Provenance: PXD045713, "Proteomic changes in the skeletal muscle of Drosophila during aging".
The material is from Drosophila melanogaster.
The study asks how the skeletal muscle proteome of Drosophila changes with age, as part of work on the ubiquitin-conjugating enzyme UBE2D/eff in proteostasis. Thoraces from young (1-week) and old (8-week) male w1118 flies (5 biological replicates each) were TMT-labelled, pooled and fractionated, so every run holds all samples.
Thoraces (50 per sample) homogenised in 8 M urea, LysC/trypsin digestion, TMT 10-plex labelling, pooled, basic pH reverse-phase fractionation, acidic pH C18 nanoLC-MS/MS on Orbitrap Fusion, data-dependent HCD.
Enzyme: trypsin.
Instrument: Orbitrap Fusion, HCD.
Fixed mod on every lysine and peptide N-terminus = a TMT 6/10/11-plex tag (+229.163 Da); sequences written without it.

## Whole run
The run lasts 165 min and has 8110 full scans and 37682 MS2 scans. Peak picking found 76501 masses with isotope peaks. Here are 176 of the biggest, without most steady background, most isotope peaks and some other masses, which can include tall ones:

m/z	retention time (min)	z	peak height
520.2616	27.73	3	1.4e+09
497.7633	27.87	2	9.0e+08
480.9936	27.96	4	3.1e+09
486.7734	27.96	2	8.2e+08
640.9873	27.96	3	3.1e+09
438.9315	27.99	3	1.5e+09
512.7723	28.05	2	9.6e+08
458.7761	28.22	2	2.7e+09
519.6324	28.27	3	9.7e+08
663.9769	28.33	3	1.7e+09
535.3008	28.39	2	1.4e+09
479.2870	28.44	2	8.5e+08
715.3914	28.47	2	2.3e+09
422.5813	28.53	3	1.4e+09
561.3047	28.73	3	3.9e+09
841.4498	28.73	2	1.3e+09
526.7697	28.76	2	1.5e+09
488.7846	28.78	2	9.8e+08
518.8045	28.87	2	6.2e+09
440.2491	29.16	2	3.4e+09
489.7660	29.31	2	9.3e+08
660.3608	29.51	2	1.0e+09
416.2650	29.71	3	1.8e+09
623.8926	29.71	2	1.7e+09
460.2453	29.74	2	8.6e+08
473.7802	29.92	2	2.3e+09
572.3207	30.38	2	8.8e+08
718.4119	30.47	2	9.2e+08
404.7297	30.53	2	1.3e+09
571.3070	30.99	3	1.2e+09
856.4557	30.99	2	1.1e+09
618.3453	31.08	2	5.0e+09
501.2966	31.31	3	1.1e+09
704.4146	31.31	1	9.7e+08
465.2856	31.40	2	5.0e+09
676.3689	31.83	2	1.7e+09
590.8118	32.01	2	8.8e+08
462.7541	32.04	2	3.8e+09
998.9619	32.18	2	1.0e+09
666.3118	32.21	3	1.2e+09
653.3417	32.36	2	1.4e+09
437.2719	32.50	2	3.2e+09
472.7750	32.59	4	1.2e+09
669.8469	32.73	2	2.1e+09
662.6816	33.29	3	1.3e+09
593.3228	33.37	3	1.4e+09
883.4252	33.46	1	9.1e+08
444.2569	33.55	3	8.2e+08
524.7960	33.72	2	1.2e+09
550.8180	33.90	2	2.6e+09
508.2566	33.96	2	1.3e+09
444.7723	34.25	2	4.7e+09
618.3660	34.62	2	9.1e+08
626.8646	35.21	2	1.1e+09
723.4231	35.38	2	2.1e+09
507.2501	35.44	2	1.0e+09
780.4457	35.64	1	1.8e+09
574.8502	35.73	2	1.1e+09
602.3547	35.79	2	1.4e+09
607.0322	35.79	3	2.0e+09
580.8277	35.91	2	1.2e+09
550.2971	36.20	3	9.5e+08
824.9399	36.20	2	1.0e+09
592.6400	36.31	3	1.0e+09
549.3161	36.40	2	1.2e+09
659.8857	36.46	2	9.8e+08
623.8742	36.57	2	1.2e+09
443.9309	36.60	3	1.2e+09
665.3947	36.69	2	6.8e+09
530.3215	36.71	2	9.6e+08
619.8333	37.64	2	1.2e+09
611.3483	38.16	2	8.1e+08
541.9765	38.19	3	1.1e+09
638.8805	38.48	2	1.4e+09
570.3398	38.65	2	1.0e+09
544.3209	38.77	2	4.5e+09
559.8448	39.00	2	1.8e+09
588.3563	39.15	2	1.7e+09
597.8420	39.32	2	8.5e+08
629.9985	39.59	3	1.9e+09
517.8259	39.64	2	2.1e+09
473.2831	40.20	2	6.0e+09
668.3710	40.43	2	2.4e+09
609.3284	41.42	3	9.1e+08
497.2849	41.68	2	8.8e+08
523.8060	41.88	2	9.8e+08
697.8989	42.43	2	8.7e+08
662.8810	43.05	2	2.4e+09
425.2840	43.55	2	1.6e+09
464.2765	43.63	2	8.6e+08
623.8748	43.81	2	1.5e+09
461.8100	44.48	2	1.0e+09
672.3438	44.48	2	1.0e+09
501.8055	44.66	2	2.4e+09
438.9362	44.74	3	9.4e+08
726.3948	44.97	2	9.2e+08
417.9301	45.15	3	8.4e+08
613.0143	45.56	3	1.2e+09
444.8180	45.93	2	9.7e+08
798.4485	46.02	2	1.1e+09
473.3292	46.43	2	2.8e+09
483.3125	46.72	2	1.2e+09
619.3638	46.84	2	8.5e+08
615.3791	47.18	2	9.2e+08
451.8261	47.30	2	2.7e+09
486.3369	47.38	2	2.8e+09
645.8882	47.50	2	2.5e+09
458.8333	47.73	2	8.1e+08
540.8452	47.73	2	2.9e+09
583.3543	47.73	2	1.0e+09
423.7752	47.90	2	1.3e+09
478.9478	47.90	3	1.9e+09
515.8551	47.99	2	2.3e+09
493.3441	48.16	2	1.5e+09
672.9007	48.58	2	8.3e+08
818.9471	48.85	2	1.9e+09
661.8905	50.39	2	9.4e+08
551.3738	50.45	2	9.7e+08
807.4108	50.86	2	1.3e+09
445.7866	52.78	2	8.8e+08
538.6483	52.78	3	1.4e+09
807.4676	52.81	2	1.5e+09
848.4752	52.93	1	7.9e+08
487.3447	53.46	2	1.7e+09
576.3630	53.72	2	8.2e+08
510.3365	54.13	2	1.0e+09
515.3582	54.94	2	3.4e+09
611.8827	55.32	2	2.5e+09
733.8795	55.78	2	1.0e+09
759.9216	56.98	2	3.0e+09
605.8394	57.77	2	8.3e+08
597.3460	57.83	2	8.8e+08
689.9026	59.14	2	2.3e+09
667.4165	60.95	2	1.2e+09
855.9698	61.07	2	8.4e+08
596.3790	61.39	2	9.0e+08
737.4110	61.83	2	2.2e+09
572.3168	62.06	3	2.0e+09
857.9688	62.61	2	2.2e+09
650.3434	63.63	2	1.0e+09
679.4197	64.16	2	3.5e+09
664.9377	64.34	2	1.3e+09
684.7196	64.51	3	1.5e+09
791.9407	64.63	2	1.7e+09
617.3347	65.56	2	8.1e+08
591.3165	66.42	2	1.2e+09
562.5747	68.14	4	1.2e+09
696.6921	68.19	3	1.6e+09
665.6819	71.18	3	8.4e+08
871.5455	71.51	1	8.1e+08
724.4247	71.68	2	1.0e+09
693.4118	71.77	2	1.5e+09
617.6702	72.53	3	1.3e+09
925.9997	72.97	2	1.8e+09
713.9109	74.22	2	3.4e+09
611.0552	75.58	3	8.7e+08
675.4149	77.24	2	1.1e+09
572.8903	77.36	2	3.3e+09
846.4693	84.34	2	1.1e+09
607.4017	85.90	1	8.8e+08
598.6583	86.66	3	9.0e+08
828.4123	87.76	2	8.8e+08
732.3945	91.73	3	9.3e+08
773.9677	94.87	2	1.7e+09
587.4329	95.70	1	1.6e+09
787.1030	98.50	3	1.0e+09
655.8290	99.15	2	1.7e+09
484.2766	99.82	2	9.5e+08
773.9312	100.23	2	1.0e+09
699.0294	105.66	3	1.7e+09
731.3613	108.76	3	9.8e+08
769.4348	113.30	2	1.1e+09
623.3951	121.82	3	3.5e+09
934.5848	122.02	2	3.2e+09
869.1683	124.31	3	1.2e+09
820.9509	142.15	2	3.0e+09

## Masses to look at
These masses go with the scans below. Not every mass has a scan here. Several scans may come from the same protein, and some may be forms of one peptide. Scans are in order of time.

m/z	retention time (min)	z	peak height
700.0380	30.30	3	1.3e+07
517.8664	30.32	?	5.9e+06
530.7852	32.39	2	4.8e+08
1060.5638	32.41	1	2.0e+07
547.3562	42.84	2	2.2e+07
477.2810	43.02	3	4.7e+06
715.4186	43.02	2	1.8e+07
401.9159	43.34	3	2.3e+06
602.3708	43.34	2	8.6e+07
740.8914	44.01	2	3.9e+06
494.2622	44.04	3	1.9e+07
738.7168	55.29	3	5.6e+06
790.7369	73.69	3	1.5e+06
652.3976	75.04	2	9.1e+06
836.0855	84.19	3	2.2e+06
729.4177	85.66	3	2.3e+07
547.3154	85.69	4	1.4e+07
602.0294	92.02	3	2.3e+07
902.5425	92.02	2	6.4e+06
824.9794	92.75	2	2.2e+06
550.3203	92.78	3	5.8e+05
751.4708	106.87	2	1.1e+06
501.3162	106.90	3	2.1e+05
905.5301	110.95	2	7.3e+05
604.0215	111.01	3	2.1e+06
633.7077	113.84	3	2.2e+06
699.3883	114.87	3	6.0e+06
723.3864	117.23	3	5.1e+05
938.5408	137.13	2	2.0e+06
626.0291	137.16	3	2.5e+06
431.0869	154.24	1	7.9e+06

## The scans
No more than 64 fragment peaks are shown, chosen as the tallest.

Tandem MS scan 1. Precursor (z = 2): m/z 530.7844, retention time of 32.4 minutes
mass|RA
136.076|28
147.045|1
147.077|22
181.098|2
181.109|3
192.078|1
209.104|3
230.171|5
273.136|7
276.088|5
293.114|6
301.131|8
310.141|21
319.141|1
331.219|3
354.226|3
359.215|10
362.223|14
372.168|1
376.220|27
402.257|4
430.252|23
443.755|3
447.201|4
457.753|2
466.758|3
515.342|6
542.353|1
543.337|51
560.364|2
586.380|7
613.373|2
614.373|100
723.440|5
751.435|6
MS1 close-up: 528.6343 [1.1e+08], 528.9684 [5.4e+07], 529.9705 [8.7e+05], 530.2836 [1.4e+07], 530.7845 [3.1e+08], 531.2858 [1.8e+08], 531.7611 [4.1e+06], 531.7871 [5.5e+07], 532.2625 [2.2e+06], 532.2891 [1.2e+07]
Suggested sequence: EALAHYQ (0.99)
Protein: GH03305p (Phgdh, Q9VKI8)
Annotation: 136.076 (Imm-Y), 147.077 (y(1)), 181.109 (AH-CO internal), 209.104 (AH internal), 230.171 (whole tag), 273.136 (HY-CO internal), 293.114 (y(2)-NH3), 301.131 (HY internal), 310.141 (y(2)), 331.219 (a(1)), 359.215 (b(1)), 372.168 (AHY internal), 376.220 (b(5)++), 402.257 (a(2)), 430.252 (b(2)), 447.201 (y(3)), 457.753 (b(6)++), 515.342 (a(3)), 543.337 (b(3)), 586.380 (a(4)), 614.373 (b(4)), 723.440 (a(5)), 751.435 (b(5))

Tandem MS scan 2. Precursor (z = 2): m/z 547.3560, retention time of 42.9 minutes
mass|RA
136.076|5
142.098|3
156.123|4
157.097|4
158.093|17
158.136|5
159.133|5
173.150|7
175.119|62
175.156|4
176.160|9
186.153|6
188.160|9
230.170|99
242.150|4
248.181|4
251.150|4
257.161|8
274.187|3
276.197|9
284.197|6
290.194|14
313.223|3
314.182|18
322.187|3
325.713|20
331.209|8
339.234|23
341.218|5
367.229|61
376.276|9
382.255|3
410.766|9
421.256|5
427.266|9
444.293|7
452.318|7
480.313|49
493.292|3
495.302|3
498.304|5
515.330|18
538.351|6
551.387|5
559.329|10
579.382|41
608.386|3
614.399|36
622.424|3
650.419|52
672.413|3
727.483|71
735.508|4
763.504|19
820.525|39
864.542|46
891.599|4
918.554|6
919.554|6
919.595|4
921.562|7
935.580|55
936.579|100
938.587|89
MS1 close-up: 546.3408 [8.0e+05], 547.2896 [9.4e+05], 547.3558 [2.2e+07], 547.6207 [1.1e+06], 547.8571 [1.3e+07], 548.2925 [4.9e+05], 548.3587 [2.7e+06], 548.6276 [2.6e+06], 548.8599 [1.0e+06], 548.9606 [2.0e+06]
Suggested sequence: HLVALGVR (0.99)
Protein: alpha-glucosidase (CD98hc, A0A0B4KGE4)
Annotation: 157.097 (GV internal), 158.093 (y(1)-NH3), 175.119 (y(1)), 230.170 (whole tag), 242.150 (ALG internal), 257.161 (y(2)-NH3), 274.187 (y(2)), 284.197 (LVA internal), 314.182 (y(3)-NH3), 325.713 (b(4)++), 331.209 (y(3)), 339.234 (a(1)), 341.218 (VALG internal), 367.229 (b(1)), 382.255 (b(5)++), 410.766 (b(6)++), 427.266 (y(4)-NH3), 444.293 (y(4)), 452.318 (a(2)), 480.313 (b(2)), 498.304 (y(5)-NH3), 515.330 (y(5)), 538.351 (prec-H2O++), 551.387 (a(3)), 579.382 (b(3)), 614.399 (y(6)), 622.424 (a(4)), 650.419 (b(4)), 727.483 (y(7)), 735.508 (a(5)), 763.504 (b(5)), 820.525 (b(6)), 891.599 (a(7)), 919.595 (b(7))

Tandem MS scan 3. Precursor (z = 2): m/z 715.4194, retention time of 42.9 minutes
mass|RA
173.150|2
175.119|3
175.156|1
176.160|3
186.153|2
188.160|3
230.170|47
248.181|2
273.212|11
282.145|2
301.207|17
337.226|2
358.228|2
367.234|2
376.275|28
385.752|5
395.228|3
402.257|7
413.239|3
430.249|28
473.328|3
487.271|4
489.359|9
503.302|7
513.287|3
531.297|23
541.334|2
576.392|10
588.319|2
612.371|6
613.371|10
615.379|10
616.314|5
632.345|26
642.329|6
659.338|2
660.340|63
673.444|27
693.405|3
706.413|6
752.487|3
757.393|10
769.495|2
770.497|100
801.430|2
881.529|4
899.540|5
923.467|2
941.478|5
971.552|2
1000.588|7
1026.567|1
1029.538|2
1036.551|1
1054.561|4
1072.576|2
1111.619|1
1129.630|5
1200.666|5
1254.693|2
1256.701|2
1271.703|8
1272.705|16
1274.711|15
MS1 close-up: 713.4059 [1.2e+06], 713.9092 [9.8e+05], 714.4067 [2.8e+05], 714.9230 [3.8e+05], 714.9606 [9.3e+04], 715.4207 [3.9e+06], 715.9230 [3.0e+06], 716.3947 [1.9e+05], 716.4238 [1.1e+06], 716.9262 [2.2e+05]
Suggested sequence: AETEPPSLK (0.99)
Protein: GH10249p (Vmat, Q8IH57)
Annotation: 230.170 (whole tag), 273.212 (a(1)), 282.145 (PPS internal), 301.207 (b(1)), 337.226 (y(4)++), 376.275 (y(1)), 385.752 (y(5)++), 395.228 (PPSL internal), 402.257 (a(2)), 430.249 (b(2)), 489.359 (y(2)), 503.302 (a(3)), 513.287 (b(3)-H2O), 531.297 (b(3)), 576.392 (y(3)), 632.345 (a(4)), 642.329 (b(4)-H2O), 660.340 (b(4)), 673.444 (y(4)), 706.413 (prec-H2O++), 752.487 (y(5)-H2O), 757.393 (b(5)), 770.497 (y(5)), 881.529 (y(6)-H2O), 899.540 (y(6)), 923.467 (b(7)-H2O), 941.478 (b(7)), 1000.588 (y(7)), 1026.567 (a(8)), 1036.551 (b(8)-H2O), 1054.561 (b(8)), 1111.619 (y(8)-H2O), 1129.630 (y(8))

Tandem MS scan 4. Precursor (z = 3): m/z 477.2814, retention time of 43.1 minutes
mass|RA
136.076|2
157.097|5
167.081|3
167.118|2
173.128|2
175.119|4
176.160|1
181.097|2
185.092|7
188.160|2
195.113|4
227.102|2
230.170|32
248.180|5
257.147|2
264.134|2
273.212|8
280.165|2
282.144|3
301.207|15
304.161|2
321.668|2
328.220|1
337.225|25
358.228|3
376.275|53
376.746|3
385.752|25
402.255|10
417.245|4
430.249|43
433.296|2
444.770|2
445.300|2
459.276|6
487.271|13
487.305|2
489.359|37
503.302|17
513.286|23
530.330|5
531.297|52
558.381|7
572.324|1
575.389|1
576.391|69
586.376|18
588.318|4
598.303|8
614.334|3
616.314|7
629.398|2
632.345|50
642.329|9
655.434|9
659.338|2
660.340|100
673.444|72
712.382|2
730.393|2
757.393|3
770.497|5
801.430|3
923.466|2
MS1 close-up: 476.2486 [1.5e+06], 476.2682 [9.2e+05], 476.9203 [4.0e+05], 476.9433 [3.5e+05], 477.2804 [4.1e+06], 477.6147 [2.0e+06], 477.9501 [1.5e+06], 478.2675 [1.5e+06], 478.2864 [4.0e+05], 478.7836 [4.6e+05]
The same neutral mass as scan 3, at another charge and at about the same time. Recurring here: that scan's b(5), y(1), y(2), y(3), y(4), y(4)++, y(5) and y(5)++.
Suggested sequence: AETEPPSLK (0.99)
Protein: GH10249p (Vmat, Q8IH57)
Annotation: 157.097 (PS-CO internal), 167.081 (PS-H2O internal), 167.118 (PP-CO internal), 185.092 (PS internal), 195.113 (PP internal), 227.102 (EP internal), 230.170 (whole tag), 264.134 (PPS-H2O internal), 273.212 (a(1)), 282.144 (PPS internal), 301.207 (b(1)), 328.220 (y(4)-H2O++), 337.225 (y(4)++), 376.275 (y(1)), 376.746 (y(5)-H2O++), 385.752 (y(5)++), 402.255 (a(2)), 430.249 (b(2)), 489.359 (y(2)), 503.302 (a(3)), 513.286 (b(3)-H2O), 531.297 (b(3)), 558.381 (y(3)-H2O), 576.391 (y(3)), 632.345 (a(4)), 642.329 (b(4)-H2O), 655.434 (y(4)-H2O), 660.340 (b(4)), 673.444 (y(4)), 757.393 (b(5)), 770.497 (y(5)), 923.466 (b(7)-H2O)

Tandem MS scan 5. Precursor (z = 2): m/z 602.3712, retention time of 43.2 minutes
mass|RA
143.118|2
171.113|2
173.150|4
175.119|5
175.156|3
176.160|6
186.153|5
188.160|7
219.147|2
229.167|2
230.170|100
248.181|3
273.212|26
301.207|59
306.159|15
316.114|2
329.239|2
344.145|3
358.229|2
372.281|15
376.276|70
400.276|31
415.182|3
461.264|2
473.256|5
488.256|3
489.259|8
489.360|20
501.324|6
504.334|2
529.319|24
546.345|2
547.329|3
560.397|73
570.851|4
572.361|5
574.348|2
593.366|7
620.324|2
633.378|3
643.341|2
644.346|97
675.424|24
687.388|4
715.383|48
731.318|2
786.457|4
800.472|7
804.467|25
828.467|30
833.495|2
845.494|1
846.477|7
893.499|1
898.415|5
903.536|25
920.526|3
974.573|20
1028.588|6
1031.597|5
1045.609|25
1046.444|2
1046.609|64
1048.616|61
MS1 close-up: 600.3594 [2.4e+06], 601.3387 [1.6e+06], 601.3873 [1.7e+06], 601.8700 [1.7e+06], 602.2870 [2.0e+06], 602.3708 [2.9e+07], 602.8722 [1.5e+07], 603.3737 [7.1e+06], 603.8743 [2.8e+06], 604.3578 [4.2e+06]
Suggested sequence: AVEDAIK (0.99)
Protein: GH27759p (Dmel\CG1136, Q9VZJ2)
Annotation: 230.170 (whole tag), 273.212 (a(1)), 301.207 (b(1)), 316.114 (EDA internal), 344.145 (VED internal), 372.281 (a(2)), 376.276 (y(1)), 400.276 (b(2)), 415.182 (VEDA internal), 489.360 (y(2)), 501.324 (a(3)), 529.319 (b(3)), 560.397 (y(3)), 593.366 (prec-H2O++), 644.346 (b(4)), 675.424 (y(4)), 687.388 (a(5)), 715.383 (b(5)), 786.457 (y(5)-H2O), 800.472 (a(6)), 804.467 (y(5)), 828.467 (b(6)), 903.536 (y(6))

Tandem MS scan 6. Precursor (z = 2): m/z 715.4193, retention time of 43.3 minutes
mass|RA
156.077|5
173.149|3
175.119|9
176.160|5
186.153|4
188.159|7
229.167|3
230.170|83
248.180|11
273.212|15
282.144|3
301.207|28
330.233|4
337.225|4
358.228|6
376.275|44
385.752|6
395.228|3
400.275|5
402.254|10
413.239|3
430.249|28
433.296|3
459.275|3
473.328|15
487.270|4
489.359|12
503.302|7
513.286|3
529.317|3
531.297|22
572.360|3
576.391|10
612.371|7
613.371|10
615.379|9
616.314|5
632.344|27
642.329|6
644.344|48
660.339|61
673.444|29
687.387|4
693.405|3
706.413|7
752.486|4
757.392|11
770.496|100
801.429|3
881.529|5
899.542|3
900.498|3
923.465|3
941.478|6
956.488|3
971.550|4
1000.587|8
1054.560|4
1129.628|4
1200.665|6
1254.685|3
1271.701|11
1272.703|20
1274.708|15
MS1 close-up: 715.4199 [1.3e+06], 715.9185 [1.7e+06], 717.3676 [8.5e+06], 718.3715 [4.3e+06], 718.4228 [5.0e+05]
The same precursor as scan 3 and at about the same time. Recurring here: that scan's y(3), y(4), y(4)++, y(5), y(5)++, y(6), y(7) and y(8).
Suggested sequence: AETEPPSLK (0.99)
Protein: GH10249p (Vmat, Q8IH57)
Annotation: 230.170 (whole tag), 273.212 (a(1)), 282.144 (PPS internal), 301.207 (b(1)), 337.225 (y(4)++), 376.275 (y(1)), 385.752 (y(5)++), 395.228 (PPSL internal), 402.254 (a(2)), 430.249 (b(2)), 489.359 (y(2)), 503.302 (a(3)), 513.286 (b(3)-H2O), 531.297 (b(3)), 576.391 (y(3)), 632.344 (a(4)), 642.329 (b(4)-H2O), 660.339 (b(4)), 673.444 (y(4)), 706.413 (prec-H2O++), 752.486 (y(5)-H2O), 757.392 (b(5)), 770.496 (y(5)), 881.529 (y(6)-H2O), 899.542 (y(6)), 923.465 (b(7)-H2O), 941.478 (b(7)), 1000.587 (y(7)), 1054.560 (b(8)), 1129.628 (y(8))

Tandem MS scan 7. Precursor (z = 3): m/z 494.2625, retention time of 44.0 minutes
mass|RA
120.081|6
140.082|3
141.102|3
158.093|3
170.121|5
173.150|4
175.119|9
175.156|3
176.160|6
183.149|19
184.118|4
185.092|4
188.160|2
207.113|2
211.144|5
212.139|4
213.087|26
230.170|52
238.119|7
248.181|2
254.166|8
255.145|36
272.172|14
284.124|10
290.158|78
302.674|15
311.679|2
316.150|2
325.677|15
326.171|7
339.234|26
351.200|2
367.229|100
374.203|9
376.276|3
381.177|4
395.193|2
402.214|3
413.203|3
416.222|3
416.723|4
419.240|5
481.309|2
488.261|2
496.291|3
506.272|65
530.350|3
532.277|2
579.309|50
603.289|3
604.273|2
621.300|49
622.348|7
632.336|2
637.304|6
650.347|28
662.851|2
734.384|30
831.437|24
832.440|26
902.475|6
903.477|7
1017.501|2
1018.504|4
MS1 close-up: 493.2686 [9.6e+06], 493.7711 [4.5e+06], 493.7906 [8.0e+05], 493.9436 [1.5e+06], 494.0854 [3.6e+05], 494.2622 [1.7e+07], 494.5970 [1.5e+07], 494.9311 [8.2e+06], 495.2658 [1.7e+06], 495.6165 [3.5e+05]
Suggested sequence: HPDAPLDSFPR (0.99)
Protein: GH10249p (Vmat, Q8IH57)
Annotation: 120.081 (Imm-F), 158.093 (y(1)-NH3), 175.119 (y(1)), 183.149 (PL-CO internal), 184.118 (b(1)++), 185.092 (PD-CO internal), 211.144 (PL internal), 213.087 (PD internal), 230.170 (whole tag), 255.145 (y(2)-NH3), 272.172 (y(2)), 284.124 (PDA internal), 290.158 (b(3)++), 316.150 (LDS internal), 325.677 (b(4)++), 326.171 (PLD internal), 339.234 (a(1)), 367.229 (b(1)), 374.203 (b(5)++), 381.177 (PDAP internal), 402.214 (y(3)-NH3), 413.203 (PLDS internal), 416.222 (y(7)++), 419.240 (y(3)), 488.261 (b(7)++), 506.272 (y(4)), 579.309 (b(3)), 603.289 (y(5)-H2O), 604.273 (y(5)-NH3), 621.300 (y(5)), 622.348 (a(4)), 632.336 (b(4)-H2O), 650.347 (b(4)), 734.384 (y(6)), 831.437 (y(7)), 902.475 (y(8)), 1017.501 (y(9))

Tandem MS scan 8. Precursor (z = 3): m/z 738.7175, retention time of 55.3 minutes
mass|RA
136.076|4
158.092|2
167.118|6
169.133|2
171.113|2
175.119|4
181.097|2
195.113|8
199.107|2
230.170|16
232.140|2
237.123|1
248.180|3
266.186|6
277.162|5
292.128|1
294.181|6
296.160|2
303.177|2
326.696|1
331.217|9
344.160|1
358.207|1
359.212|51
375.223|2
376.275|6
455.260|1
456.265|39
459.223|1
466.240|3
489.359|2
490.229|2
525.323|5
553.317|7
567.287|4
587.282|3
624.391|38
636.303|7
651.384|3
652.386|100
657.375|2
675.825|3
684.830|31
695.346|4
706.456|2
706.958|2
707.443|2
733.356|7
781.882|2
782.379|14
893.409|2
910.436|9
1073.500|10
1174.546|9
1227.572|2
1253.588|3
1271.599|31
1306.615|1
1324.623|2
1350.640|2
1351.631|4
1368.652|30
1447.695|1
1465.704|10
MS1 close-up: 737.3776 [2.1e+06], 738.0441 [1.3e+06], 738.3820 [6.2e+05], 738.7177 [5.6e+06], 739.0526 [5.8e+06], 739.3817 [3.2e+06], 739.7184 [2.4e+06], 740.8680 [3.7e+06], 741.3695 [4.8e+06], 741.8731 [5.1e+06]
Suggested sequence: EPPVPPPPTYQSQTYAGR (0.99)
Protein: GH10249p (Vmat, Q8IH57)
Annotation: 136.076 (Imm-Y), 158.092 (y(1)-NH3), 167.118 (PP-CO internal), 171.113 (PT-CO internal), 175.119 (y(1)), 181.097 (PT-H2O internal), 195.113 (PP internal), 199.107 (PT internal), 230.170 (whole tag), 232.140 (y(2)), 292.128 (YQ internal), 294.181 (PPV internal), 296.160 (PPT internal), 303.177 (y(3)), 331.217 (a(1)), 359.212 (b(1)), 456.265 (b(2)), 459.223 (PPTY internal), 466.240 (y(4)), 490.229 (PTYQ internal), 525.323 (a(3)), 553.317 (b(3)), 567.287 (y(5)), 587.282 (PPTYQ internal), 624.391 (a(4)), 636.303 (y(11)++), 652.386 (b(4)), 675.825 (y(12)-H2O++), 684.830 (y(12)++), 695.346 (y(6)), 733.356 (y(13)++), 781.882 (y(14)++), 782.379 (y(7)), 893.409 (y(8)-NH3), 910.436 (y(8)), 1073.500 (y(9)), 1174.546 (y(10)), 1253.588 (y(11)-H2O), 1271.599 (y(11)), 1350.640 (y(12)-H2O), 1351.631 (y(12)-NH3), 1368.652 (y(12)), 1447.695 (y(13)-H2O), 1465.704 (y(13))

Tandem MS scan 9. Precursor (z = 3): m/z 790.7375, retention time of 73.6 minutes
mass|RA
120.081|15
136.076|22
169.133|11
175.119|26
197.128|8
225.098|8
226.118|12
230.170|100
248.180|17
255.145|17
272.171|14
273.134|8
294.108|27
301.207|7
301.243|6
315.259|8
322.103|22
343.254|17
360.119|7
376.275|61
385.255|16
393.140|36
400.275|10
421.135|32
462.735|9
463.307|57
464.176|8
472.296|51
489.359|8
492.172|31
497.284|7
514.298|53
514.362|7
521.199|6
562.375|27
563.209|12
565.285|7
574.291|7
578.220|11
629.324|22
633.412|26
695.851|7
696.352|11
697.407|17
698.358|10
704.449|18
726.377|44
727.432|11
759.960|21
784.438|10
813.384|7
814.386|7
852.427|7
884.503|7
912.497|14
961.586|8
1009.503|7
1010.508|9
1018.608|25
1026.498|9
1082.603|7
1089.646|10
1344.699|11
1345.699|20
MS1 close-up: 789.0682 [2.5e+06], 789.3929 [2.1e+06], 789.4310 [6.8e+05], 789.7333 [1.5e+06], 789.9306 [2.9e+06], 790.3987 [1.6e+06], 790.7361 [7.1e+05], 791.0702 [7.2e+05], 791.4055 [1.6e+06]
Suggested sequence: IEPQSQLGFDHYPDELPR (0.99)
Protein: GH27759p (Dmel\CG1136, Q9VZJ2)
Annotation: 120.081 (Imm-F), 136.076 (Imm-Y), 175.119 (y(1)), 230.170 (whole tag), 255.145 (y(2)-NH3), 272.171 (y(2)), 315.259 (a(1)), 343.254 (b(1)), 385.255 (y(3)), 472.296 (b(2)), 514.298 (y(4)), 629.324 (y(5)), 697.407 (b(4)), 726.377 (y(6)), 784.438 (b(5)), 884.503 (a(6)), 912.497 (b(6)), 1026.498 (y(8)), 1082.603 (b(8)), 1344.699 (b(10))

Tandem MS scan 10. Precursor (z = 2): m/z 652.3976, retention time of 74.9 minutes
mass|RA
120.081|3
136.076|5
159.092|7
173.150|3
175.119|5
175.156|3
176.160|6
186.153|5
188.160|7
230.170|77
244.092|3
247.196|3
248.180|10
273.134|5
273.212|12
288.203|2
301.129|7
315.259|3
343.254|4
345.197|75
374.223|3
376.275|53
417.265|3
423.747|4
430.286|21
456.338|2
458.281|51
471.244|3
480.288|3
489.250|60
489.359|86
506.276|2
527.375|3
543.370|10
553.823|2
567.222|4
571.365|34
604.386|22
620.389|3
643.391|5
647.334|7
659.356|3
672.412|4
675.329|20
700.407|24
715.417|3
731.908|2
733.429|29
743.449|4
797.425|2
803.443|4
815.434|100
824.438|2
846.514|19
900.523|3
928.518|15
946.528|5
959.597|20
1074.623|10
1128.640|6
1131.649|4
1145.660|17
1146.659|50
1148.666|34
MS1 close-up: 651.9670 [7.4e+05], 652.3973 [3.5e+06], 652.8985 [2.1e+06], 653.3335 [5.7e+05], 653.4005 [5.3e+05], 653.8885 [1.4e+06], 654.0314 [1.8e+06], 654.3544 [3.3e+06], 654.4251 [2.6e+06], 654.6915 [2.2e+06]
Suggested sequence: DLIEDIK (0.50) / DILEDIK (0.50)
I/L variants: identical fragment masses.
Protein: Splicing factor U2AF 50 kDa subunit (U2af50, Q24562) (or a close relative)
Annotation, taking the likeliest candidate: 230.170 (whole tag), 345.197 (b(1)), 376.275 (y(1)), 430.286 (a(2)), 458.281 (b(2)), 471.244 (LIED internal), 489.359 (y(2)), 543.370 (a(3)), 571.365 (b(3)), 604.386 (y(3)), 643.391 (prec-H2O++), 672.412 (a(4)), 700.407 (b(4)), 715.417 (y(4)-H2O), 733.429 (y(4)), 797.425 (b(5)-H2O), 815.434 (b(5)), 846.514 (y(5)), 900.523 (a(6)), 928.518 (b(6)), 959.597 (y(6))

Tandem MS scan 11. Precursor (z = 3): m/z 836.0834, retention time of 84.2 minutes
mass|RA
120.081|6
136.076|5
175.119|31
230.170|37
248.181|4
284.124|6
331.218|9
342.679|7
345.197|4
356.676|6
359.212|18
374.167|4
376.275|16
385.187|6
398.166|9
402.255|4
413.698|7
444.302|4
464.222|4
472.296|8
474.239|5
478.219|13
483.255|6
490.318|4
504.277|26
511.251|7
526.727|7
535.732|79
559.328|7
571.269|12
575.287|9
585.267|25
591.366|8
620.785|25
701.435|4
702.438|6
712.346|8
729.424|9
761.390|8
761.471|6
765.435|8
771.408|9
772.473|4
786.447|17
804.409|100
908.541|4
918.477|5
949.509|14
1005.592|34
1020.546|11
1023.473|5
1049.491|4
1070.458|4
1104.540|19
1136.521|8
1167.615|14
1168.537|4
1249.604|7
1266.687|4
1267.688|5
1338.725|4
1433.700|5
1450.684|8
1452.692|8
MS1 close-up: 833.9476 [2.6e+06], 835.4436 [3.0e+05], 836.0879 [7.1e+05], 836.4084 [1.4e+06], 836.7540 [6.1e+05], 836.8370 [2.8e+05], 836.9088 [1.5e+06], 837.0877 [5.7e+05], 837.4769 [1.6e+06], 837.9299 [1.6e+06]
Suggested sequence: DETHGGEDVAVFAYGPGSSLIR (0.99)
Protein: Alkaline phosphatase 4 (Alp4, Q24238)
Annotation: 120.081 (Imm-F), 136.076 (Imm-Y), 175.119 (y(1)), 230.170 (whole tag), 345.197 (b(1)), 356.676 (b(4)++), 385.187 (b(5)++), 413.698 (b(6)++), 474.239 (b(2)), 478.219 (b(7)++), 526.727 (b(8)-H2O++), 535.732 (b(8)++), 575.287 (b(3)), 585.267 (b(9)++), 620.785 (b(10)++), 712.346 (b(4)), 729.424 (y(7)), 786.447 (y(8)), 949.509 (y(9)), 1020.546 (y(10)), 1070.458 (b(8)), 1167.615 (y(11)), 1266.687 (y(12)), 1267.688 (y(12) isotope)

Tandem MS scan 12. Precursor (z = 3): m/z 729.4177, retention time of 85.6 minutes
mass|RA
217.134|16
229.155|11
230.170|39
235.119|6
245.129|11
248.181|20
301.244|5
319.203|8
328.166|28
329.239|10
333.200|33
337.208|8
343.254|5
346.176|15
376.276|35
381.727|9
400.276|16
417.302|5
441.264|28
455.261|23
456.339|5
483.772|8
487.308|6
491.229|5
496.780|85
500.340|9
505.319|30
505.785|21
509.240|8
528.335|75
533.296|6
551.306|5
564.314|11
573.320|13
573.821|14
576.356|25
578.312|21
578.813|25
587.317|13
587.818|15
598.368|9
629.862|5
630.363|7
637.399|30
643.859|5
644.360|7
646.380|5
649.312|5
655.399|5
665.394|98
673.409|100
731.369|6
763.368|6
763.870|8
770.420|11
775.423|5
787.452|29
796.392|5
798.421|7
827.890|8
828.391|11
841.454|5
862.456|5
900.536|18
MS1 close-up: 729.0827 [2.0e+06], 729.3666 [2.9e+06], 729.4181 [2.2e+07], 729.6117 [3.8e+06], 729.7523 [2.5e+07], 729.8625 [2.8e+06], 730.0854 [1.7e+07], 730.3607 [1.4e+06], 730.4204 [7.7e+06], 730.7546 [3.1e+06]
Suggested sequence: VAQHPFTYILNPAEK (0.99)
Protein: Tripeptidyl-peptidase 2 (TppII, Q9V6K1)
Annotation: 217.134 (PF-CO internal), 230.170 (whole tag), 235.119 (HP internal), 245.129 (PF internal), 301.244 (a(1)), 328.166 (PFT-H2O internal), 329.239 (b(1)), 333.200 (b(4)++), 337.208 (y(4)++), 346.176 (PFT internal), 376.276 (y(1)), 381.727 (b(5)++), 400.276 (b(2)), 455.261 (b(6)++), 487.308 (y(2)-H2O), 496.780 (b(7)-H2O++), 500.340 (a(3)), 505.319 (y(2)), 505.785 (b(7)++), 509.240 (PFTY internal), 528.335 (b(3)), 576.356 (y(3)), 578.312 (b(8)-H2O++), 578.813 (b(8)-H2O++ isotope), 587.317 (b(8)++), 587.818 (b(8)++ isotope), 630.363 (y(9)-H2O++), 637.399 (a(4)), 643.859 (b(9)++), 644.360 (b(9)++ isotope), 655.399 (y(4)-H2O), 665.394 (b(4)), 673.409 (y(4)), 770.420 (y(5)-NH3), 787.452 (y(5)), 900.536 (y(6))

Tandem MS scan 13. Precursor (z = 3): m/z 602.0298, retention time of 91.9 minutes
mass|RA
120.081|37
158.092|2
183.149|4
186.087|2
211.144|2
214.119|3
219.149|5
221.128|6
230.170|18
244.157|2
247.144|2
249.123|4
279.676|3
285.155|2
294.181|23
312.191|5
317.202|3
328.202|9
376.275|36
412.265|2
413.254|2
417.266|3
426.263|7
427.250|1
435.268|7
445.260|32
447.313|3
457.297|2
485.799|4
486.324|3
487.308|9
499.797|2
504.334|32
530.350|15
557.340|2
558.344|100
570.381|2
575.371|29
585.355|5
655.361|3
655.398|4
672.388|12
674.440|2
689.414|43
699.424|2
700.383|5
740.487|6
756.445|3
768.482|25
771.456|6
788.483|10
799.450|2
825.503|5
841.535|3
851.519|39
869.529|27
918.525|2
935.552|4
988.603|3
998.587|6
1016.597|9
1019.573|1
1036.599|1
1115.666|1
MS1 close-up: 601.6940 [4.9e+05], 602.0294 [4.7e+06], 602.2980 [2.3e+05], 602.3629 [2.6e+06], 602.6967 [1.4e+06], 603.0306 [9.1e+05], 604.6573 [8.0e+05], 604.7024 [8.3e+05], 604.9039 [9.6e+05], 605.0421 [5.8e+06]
Suggested sequence: SQLPLTFVNAQK (0.99)
Protein: Tripeptidyl-peptidase 2 (TppII, Q9V6K1)
Annotation: 120.081 (Imm-F), 158.092 (NA-CO internal), 183.149 (LP-CO internal), 186.087 (NA internal), 211.144 (LP internal), 214.119 (VN internal), 219.149 (FV-CO internal), 221.128 (TF-CO internal), 230.170 (whole tag), 244.157 (y(2)-NH3++), 247.144 (FV internal), 249.123 (TF internal), 279.676 (y(3)-NH3++), 285.155 (VNA internal), 294.181 (PLT-H2O internal), 312.191 (PLT internal), 317.202 (b(1)), 376.275 (y(1)), 417.266 (a(2)), 427.250 (b(2)-H2O), 445.260 (b(2)), 486.324 (y(2)-H2O), 487.308 (y(2)-NH3), 504.334 (y(2)), 530.350 (a(3)), 558.344 (b(3)), 575.371 (y(3)), 655.398 (b(4)), 672.388 (y(4)-NH3), 689.414 (y(4)), 740.487 (a(5)), 768.482 (b(5)), 771.456 (y(5)-NH3), 788.483 (y(5)), 841.535 (a(6)), 851.519 (b(6)-H2O), 869.529 (b(6)), 918.525 (y(6)-NH3), 935.552 (y(6)), 988.603 (a(7)), 998.587 (b(7)-H2O), 1016.597 (b(7)), 1019.573 (y(7)-NH3), 1036.599 (y(7)), 1115.666 (b(8))

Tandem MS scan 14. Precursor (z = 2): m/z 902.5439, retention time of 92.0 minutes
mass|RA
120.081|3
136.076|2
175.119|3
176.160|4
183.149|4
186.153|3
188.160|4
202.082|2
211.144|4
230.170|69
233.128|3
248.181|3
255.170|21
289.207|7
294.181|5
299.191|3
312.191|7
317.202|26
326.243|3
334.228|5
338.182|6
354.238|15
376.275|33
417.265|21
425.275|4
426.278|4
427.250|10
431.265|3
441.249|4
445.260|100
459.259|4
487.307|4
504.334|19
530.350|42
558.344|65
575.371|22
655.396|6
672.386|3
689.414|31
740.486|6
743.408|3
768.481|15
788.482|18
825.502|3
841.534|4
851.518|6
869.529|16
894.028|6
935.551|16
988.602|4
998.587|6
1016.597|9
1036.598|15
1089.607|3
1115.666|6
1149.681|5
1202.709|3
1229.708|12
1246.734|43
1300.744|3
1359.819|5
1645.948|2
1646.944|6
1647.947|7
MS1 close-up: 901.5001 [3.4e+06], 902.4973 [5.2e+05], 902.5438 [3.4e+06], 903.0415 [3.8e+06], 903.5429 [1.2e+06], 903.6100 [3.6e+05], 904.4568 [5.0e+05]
Same neutral mass as scan 13, in a different charge state and at about the same time. Shared peaks include that scan's b(8), y(1), y(2), y(3), y(4), y(5), y(6) and y(7).
Suggested sequence: SQLPLTFVNAQK (0.99)
Protein: Tripeptidyl-peptidase 2 (TppII, Q9V6K1)
Annotation: 120.081 (Imm-F), 183.149 (LP-CO internal), 211.144 (LP internal), 230.170 (whole tag), 289.207 (a(1)), 294.181 (PLT-H2O internal), 312.191 (PLT internal), 317.202 (b(1)), 376.275 (y(1)), 417.265 (a(2)), 425.275 (LPLT internal), 427.250 (b(2)-H2O), 445.260 (b(2)), 459.259 (PLTF internal), 487.307 (y(2)-NH3), 504.334 (y(2)), 530.350 (a(3)), 558.344 (b(3)), 575.371 (y(3)), 655.396 (b(4)), 672.386 (y(4)-NH3), 689.414 (y(4)), 740.486 (a(5)), 768.481 (b(5)), 788.482 (y(5)), 841.534 (a(6)), 851.518 (b(6)-H2O), 869.529 (b(6)), 894.028 (prec-NH3++), 935.551 (y(6)), 988.602 (a(7)), 998.587 (b(7)-H2O), 1016.597 (b(7)), 1036.598 (y(7)), 1115.666 (b(8)), 1149.681 (y(8)), 1229.708 (b(9)), 1246.734 (y(9)), 1300.744 (b(10)), 1359.819 (y(10))

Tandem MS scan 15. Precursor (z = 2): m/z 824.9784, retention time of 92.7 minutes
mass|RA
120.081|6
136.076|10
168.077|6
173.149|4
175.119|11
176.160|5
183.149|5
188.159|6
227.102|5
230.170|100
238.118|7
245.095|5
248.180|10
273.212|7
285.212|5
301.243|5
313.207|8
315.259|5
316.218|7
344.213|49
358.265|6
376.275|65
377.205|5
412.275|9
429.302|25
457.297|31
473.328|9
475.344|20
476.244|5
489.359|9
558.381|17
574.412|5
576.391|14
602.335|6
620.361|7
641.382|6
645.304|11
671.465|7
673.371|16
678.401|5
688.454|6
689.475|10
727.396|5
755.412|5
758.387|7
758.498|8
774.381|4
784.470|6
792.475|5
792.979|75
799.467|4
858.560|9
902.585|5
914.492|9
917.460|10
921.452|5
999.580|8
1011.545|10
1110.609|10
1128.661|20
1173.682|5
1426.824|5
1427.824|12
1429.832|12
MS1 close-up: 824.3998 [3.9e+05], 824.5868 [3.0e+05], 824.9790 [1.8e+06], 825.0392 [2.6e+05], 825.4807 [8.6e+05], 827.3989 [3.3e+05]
Suggested sequence: NLPSWSIM(ox)VK (0.99)
Protein: V-type proton ATPase subunit a (Vha100-2, Q9VE75)
Annotation: 230.170 (whole tag), 316.218 (a(1)), 344.213 (b(1)), 358.265 (y(1)-H2O), 376.275 (y(1)), 429.302 (a(2)), 457.297 (b(2)), 475.344 (y(2)), 558.381 (y(3)-CH4SO), 641.382 (b(4)), 671.465 (y(4)-CH4SO), 758.498 (y(5)-CH4SO), 792.979 (prec-CH4SO++), 914.492 (b(6)), 1110.609 (b(8)-CH4SO), 1128.661 (y(8)-CH4SO)

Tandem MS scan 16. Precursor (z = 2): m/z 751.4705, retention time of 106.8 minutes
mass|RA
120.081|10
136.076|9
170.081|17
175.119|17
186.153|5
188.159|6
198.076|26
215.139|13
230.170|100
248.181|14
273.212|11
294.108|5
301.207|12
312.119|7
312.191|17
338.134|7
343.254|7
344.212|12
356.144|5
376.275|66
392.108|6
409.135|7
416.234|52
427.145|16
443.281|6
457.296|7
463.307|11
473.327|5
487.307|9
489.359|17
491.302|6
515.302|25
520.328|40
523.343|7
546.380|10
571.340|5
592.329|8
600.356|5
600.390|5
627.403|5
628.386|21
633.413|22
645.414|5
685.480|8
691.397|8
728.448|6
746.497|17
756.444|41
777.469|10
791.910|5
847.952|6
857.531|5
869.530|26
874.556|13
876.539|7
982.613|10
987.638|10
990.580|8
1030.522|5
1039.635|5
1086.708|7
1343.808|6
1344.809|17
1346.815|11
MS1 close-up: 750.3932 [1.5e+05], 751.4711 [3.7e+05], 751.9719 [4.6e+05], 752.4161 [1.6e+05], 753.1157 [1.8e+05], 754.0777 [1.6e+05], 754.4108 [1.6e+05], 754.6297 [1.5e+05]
Suggested sequence: ADVLQLIGSK (0.99)
Protein: rRNA N(6)-adenosine-methyltransferase Mettl5 (Mettl5, Q8MSW4)
Annotation: 230.170 (whole tag), 273.212 (a(1)), 301.207 (b(1)), 376.275 (y(1)), 416.234 (b(2)), 463.307 (y(2)), 487.307 (a(3)), 515.302 (b(3)), 520.328 (y(3)), 600.390 (a(4)), 628.386 (b(4)), 633.413 (y(4)), 728.448 (a(5)), 746.497 (y(5)), 756.444 (b(5)), 857.531 (y(6)-NH3), 869.530 (b(6)), 874.556 (y(6)), 982.613 (b(7)), 987.638 (y(7)), 1039.635 (b(8)), 1086.708 (y(8))

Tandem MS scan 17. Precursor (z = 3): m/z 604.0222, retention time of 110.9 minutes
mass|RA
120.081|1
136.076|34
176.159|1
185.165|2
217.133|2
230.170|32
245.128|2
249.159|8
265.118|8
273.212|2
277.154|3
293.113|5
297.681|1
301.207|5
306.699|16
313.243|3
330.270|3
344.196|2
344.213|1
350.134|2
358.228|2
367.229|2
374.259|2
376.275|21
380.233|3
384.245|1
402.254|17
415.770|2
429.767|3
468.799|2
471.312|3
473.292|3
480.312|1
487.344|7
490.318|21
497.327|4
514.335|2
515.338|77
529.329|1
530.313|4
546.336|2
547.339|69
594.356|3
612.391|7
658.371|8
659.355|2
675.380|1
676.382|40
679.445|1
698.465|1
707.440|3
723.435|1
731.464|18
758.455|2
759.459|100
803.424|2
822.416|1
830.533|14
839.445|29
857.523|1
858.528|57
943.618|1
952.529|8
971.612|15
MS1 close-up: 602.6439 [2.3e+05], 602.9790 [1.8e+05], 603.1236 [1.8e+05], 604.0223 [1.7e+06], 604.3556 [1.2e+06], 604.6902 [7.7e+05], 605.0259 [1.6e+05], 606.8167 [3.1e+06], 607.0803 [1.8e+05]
Suggested sequence: ATLPFVLYEGNK (0.99)
Protein: m7GpppX diphosphatase (Dcps, Q9VNH5)
Annotation: 120.081 (Imm-F), 136.076 (Imm-Y), 217.133 (PF-CO internal), 230.170 (whole tag), 245.128 (PF internal), 249.159 (LY-CO internal), 265.118 (YE-CO internal), 273.212 (a(1)), 277.154 (LY internal), 293.113 (YE internal), 301.207 (b(1)), 344.196 (PFV internal), 350.134 (YEG internal), 374.259 (a(2)), 376.275 (y(1)), 384.245 (b(2)-H2O), 402.254 (b(2)), 473.292 (y(2)-NH3), 487.344 (a(3)), 490.318 (y(2)), 497.327 (b(3)-H2O), 515.338 (b(3)), 529.329 (y(3)-H2O), 530.313 (y(3)-NH3), 547.339 (y(3)), 612.391 (b(4)), 658.371 (y(4)-H2O), 659.355 (y(4)-NH3), 676.382 (y(4)), 731.464 (a(5)), 759.459 (b(5)), 822.416 (y(5)-NH3), 830.533 (a(6)), 839.445 (y(5)), 858.528 (b(6)), 943.618 (a(7)), 952.529 (y(6)), 971.612 (b(7))

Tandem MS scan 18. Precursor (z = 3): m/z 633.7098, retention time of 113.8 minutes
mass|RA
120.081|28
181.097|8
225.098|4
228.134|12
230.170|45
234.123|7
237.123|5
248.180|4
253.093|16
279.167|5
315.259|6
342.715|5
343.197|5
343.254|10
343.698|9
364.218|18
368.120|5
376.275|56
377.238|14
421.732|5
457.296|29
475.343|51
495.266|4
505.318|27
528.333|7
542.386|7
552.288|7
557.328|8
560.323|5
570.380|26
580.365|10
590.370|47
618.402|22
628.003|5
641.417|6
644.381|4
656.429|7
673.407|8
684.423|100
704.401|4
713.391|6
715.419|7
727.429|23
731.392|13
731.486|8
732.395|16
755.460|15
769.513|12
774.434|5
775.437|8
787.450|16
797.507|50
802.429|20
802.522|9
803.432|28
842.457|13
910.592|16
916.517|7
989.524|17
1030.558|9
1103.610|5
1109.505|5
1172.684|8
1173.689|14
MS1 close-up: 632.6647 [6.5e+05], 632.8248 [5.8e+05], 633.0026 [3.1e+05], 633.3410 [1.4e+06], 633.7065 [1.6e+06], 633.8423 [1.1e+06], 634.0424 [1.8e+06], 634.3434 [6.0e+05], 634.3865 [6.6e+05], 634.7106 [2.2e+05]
Suggested sequence: INLNIIFDHDVK (0.99)
Protein: Elongator complex protein 1 (Elp1, Q9VGK7)
Annotation: 120.081 (Imm-F), 225.098 (DH-CO internal), 228.134 (NL internal), 230.170 (whole tag), 253.093 (DH internal), 315.259 (a(1)), 343.254 (b(1)), 364.218 (y(4)++), 368.120 (DHD internal), 376.275 (y(1)), 421.732 (y(5)++), 457.296 (b(2)), 475.343 (y(2)), 495.266 (y(6)++), 542.386 (a(3)), 570.380 (b(3)), 590.370 (y(3)), 656.429 (a(4)), 684.423 (b(4)), 727.429 (y(4)), 769.513 (a(5)), 797.507 (b(5)), 842.457 (y(5)), 910.592 (b(6)), 989.524 (y(6)), 1172.684 (b(8))

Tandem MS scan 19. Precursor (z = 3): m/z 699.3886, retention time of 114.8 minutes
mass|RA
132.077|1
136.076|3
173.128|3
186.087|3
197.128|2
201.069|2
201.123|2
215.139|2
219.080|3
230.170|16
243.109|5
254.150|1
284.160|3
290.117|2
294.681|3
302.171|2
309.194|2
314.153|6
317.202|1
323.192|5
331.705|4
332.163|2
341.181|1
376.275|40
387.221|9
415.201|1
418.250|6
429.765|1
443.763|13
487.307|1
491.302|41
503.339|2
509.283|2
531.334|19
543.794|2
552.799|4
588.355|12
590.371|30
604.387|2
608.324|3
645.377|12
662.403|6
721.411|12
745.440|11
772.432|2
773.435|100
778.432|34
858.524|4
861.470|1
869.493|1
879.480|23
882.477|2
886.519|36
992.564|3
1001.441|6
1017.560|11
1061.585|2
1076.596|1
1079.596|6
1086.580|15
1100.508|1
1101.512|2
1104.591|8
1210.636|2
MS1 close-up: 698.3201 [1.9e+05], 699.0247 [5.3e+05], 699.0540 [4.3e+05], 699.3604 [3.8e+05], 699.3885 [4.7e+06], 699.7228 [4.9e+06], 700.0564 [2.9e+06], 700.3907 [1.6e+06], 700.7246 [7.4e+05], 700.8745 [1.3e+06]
Suggested sequence: STIGGQIMSLTGMVDK (0.99)
Protein: Eukaryotic translation release factor 3, isoform A (eRF3, Q9VK85)
Annotation: 173.128 (SL-CO internal), 186.087 (GQ internal), 197.128 (TI-H2O internal), 201.069 (MS-H2O internal), 201.123 (SL internal), 215.139 (TI internal), 219.080 (MS internal), 230.170 (whole tag), 243.109 (GGQ internal), 284.160 (SLT-H2O internal), 290.117 (TGM internal), 302.171 (SLT internal), 314.153 (IMS-H2O internal), 317.202 (b(1)), 332.163 (IMS internal), 376.275 (y(1)), 418.250 (b(2)), 491.302 (y(2)), 503.339 (a(3)), 531.334 (b(3)), 588.355 (b(4)), 590.371 (y(3)), 645.377 (b(5)), 721.411 (y(4)), 745.440 (a(6)), 773.435 (b(6)), 778.432 (y(5)), 858.524 (a(7)), 861.470 (y(6)-H2O), 869.493 (b(7)-NH3), 879.480 (y(6)), 886.519 (b(7)), 992.564 (y(7)), 1017.560 (b(8)), 1061.585 (y(8)-H2O), 1076.596 (a(9)), 1079.596 (y(8)), 1086.580 (b(9)-H2O), 1104.591 (b(9)), 1210.636 (y(9))
Looks chimeric with: TNYYDDVIDYIDK, 3+, precursor 699.03. Ions: 604.387 (y(3)), 608.324 (b(3)), 882.477 (y(5)), 1001.441 (b(6)), 1100.508 (b(7))

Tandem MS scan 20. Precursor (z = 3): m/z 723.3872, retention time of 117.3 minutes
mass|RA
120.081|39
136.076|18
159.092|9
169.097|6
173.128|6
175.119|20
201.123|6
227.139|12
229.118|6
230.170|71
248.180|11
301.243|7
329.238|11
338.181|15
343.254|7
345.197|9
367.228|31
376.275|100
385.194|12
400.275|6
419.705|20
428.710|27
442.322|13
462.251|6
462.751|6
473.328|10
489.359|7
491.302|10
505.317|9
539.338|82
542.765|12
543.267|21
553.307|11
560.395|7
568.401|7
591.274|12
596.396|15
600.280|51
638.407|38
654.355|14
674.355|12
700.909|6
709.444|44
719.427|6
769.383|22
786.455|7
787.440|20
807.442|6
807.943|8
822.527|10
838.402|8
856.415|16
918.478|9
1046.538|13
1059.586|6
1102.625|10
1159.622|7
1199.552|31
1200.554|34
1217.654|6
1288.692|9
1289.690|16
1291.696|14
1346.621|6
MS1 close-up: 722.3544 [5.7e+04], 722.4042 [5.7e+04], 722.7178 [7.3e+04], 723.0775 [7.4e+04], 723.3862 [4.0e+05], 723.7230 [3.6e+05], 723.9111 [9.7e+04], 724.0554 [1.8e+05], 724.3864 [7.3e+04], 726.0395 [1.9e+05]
Suggested sequence: HWTDSLDDFLAVYK (0.99)
Protein: Sodium/potassium-transporting ATPase subunit beta-2 (nrv2, Q24048)
Annotation: 120.081 (Imm-F), 136.076 (Imm-Y), 159.092 (Imm-W), 173.128 (SL-CO internal), 201.123 (SL internal), 229.118 (LD internal), 230.170 (whole tag), 367.228 (b(1)), 376.275 (y(1)), 385.194 (b(4)++), 419.705 (b(5)-H2O++), 428.710 (b(5)++), 539.338 (y(2)), 542.765 (b(7)++), 553.307 (b(2)), 591.274 (b(8)-H2O++), 600.280 (b(8)++), 638.407 (y(3)), 654.355 (b(3)), 709.444 (y(4)), 769.383 (b(4)), 822.527 (y(5)), 838.402 (b(5)-H2O), 856.415 (b(5)), 1199.552 (b(8)), 1200.554 (b(8) isotope), 1346.621 (b(9))

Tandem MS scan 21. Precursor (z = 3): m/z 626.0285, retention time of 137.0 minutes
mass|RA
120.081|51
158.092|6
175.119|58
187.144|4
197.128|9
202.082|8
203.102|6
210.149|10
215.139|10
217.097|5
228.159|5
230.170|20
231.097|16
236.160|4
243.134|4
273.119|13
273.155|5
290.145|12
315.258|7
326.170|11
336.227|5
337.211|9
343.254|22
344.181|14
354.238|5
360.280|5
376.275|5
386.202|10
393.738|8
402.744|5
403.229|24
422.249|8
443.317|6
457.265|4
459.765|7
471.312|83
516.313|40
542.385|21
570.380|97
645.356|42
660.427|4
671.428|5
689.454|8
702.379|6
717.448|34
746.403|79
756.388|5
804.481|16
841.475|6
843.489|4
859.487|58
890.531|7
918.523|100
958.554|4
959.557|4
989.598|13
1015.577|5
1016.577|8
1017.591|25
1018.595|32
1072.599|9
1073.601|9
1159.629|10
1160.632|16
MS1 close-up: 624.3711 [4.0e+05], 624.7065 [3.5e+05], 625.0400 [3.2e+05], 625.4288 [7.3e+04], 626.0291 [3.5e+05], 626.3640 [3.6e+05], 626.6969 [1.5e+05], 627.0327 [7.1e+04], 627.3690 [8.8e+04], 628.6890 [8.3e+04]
Suggested sequence: LQVFSGGVLTEIIDR (0.99)
Protein: Glycosaminoglycan xylosylkinase homolog (CG3631, Q95T10)
Annotation: 120.081 (Imm-F), 158.092 (y(1)-NH3), 175.119 (y(1)), 187.144 (LT-CO internal), 197.128 (LT-H2O internal), 202.082 (SGG internal), 203.102 (TE-CO internal), 215.139 (LT internal), 230.170 (whole tag), 231.097 (TE internal), 243.134 (EI internal), 273.119 (y(2)-NH3), 290.145 (y(2)), 315.258 (a(1)), 326.170 (LTE-H2O internal), 343.254 (b(1)), 344.181 (LTE internal), 386.202 (y(3)-NH3), 403.229 (y(3)), 443.317 (a(2)), 457.265 (LTEI internal), 471.312 (b(2)), 516.313 (y(4)), 542.385 (a(3)), 570.380 (b(3)), 645.356 (y(5)), 689.454 (a(4)), 717.448 (b(4)), 746.403 (y(6)), 804.481 (b(5)), 841.475 (y(7)-H2O), 843.489 (b(6)-H2O), 859.487 (y(7)), 890.531 (a(7)), 918.523 (b(7)), 958.554 (y(8)), 959.557 (y(8) isotope), 989.598 (a(8)), 1015.577 (y(9)), 1017.591 (b(8)), 1018.595 (b(8) isotope), 1072.599 (y(10)), 1073.601 (y(10) isotope), 1159.629 (y(11))

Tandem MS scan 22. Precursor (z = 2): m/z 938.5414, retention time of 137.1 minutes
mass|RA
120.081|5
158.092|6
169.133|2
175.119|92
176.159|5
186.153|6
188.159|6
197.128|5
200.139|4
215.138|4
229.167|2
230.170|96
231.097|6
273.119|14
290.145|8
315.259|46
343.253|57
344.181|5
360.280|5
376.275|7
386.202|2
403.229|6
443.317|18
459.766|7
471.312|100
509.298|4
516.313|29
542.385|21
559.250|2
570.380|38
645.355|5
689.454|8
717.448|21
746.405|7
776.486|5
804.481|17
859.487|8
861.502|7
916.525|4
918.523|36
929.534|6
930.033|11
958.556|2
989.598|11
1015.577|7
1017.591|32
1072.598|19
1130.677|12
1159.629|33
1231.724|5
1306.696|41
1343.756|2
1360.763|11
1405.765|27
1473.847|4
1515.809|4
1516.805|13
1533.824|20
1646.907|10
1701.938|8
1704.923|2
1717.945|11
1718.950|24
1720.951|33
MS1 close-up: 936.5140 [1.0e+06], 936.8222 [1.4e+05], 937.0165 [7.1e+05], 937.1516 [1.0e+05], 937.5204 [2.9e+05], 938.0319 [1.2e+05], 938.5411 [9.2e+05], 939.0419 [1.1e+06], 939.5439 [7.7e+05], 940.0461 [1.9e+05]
Same neutral mass as scan 21, at another charge and at about the same time. Shared peaks include that scan's y(4), y(5), y(6), y(7), y(8), y(9), y(10) and y(11).
Suggested sequence: LQVFSGGVLTEIIDR (0.99)
Protein: Glycosaminoglycan xylosylkinase homolog (CG3631, Q95T10)
Annotation: 120.081 (Imm-F), 158.092 (y(1)-NH3), 175.119 (y(1)), 197.128 (LT-H2O internal), 215.138 (LT internal), 230.170 (whole tag), 231.097 (TE internal), 273.119 (y(2)-NH3), 290.145 (y(2)), 315.259 (a(1)), 343.253 (b(1)), 344.181 (LTE internal), 386.202 (y(3)-NH3), 403.229 (y(3)), 443.317 (a(2)), 471.312 (b(2)), 516.313 (y(4)), 542.385 (a(3)), 570.380 (b(3)), 645.355 (y(5)), 689.454 (a(4)), 717.448 (b(4)), 746.405 (y(6)), 776.486 (a(5)), 804.481 (b(5)), 859.487 (y(7)), 861.502 (b(6)), 918.523 (b(7)), 929.534 (prec-H2O++), 930.033 (prec-NH3++), 958.556 (y(8)), 989.598 (a(8)), 1015.577 (y(9)), 1017.591 (b(8)), 1072.598 (y(10)), 1130.677 (b(9)), 1159.629 (y(11)), 1231.724 (b(10)), 1306.696 (y(12)), 1360.763 (b(11)), 1405.765 (y(13)), 1473.847 (b(12)), 1515.809 (y(14)-H2O), 1516.805 (y(14)-NH3), 1533.824 (y(14))

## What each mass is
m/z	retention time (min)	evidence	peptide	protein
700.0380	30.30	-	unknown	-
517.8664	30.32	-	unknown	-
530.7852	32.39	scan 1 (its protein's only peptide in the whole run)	EALAHYQ	Phgdh (rests on one peptide)
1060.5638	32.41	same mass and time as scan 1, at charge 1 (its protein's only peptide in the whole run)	EALAHYQ	Phgdh (rests on one peptide)
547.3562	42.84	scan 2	HLVALGVR	CD98hc
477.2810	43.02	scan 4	AETEPPSLK	Vmat
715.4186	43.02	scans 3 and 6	AETEPPSLK	Vmat
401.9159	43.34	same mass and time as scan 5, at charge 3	AVEDAIK	GH27759p (Q9VZJ2)
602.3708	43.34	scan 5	AVEDAIK	GH27759p (Q9VZJ2)
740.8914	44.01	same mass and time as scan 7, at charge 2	HPDAPLDSFPR	Vmat
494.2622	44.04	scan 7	HPDAPLDSFPR	Vmat
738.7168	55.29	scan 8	EPPVPPPPTYQSQTYAGR	Vmat
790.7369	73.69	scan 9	IEPQSQLGFDHYPDELPR	GH27759p (Q9VZJ2)
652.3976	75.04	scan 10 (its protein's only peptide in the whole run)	DLIEDIK (I or L uncertain)	U2af50 (or a close relative) (rests on one peptide)
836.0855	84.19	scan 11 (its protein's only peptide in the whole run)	DETHGGEDVAVFAYGPGSSLIR	Alp4 (rests on one peptide)
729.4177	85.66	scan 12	VAQHPFTYILNPAEK	TppII
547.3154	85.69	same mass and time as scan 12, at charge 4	VAQHPFTYILNPAEK	TppII
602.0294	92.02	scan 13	SQLPLTFVNAQK	TppII
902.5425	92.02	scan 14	SQLPLTFVNAQK	TppII
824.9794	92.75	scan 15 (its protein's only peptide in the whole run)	NLPSWSIM(ox)VK	Vha100-2 (rests on one peptide)
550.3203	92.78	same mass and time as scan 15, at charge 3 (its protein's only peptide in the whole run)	NLPSWSIM(ox)VK	Vha100-2 (rests on one peptide)
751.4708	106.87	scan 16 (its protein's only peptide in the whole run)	ADVLQLIGSK	Mettl5 (rests on one peptide)
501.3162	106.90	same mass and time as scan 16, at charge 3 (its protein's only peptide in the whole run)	ADVLQLIGSK	Mettl5 (rests on one peptide)
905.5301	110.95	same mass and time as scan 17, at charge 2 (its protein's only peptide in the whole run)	ATLPFVLYEGNK	Dcps (rests on one peptide)
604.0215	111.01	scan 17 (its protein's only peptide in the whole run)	ATLPFVLYEGNK	Dcps (rests on one peptide)
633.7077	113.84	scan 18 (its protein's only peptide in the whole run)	INLNIIFDHDVK	Elp1 (rests on one peptide)
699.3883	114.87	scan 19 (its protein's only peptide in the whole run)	STIGGQIMSLTGMVDK	eRF3 (rests on one peptide)
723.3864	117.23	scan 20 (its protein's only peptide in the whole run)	HWTDSLDDFLAVYK	nrv2 (rests on one peptide)
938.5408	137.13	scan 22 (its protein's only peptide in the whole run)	LQVFSGGVLTEIIDR	CG3631 (rests on one peptide)
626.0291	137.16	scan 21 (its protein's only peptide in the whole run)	LQVFSGGVLTEIIDR	CG3631 (rests on one peptide)
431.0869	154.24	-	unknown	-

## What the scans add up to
- Scans 3, 4, 6, 7 and 8: 3 peptides of GH10249p (Vmat, Q8IH57). These scans cover residues 87-104, 172-182 and 385-393 of its 646 residues.
- Scans 5 and 9: 2 peptides of GH27759p (Dmel\CG1136, Q9VZJ2). These scans cover residues 98-104 and 179-196 of its 458 residues.
- Scans 12, 13 and 14: 2 peptides of Tripeptidyl-peptidase 2 (TppII, Q9V6K1). These scans cover residues 1100-1114 and 1245-1256 of its 1441 residues.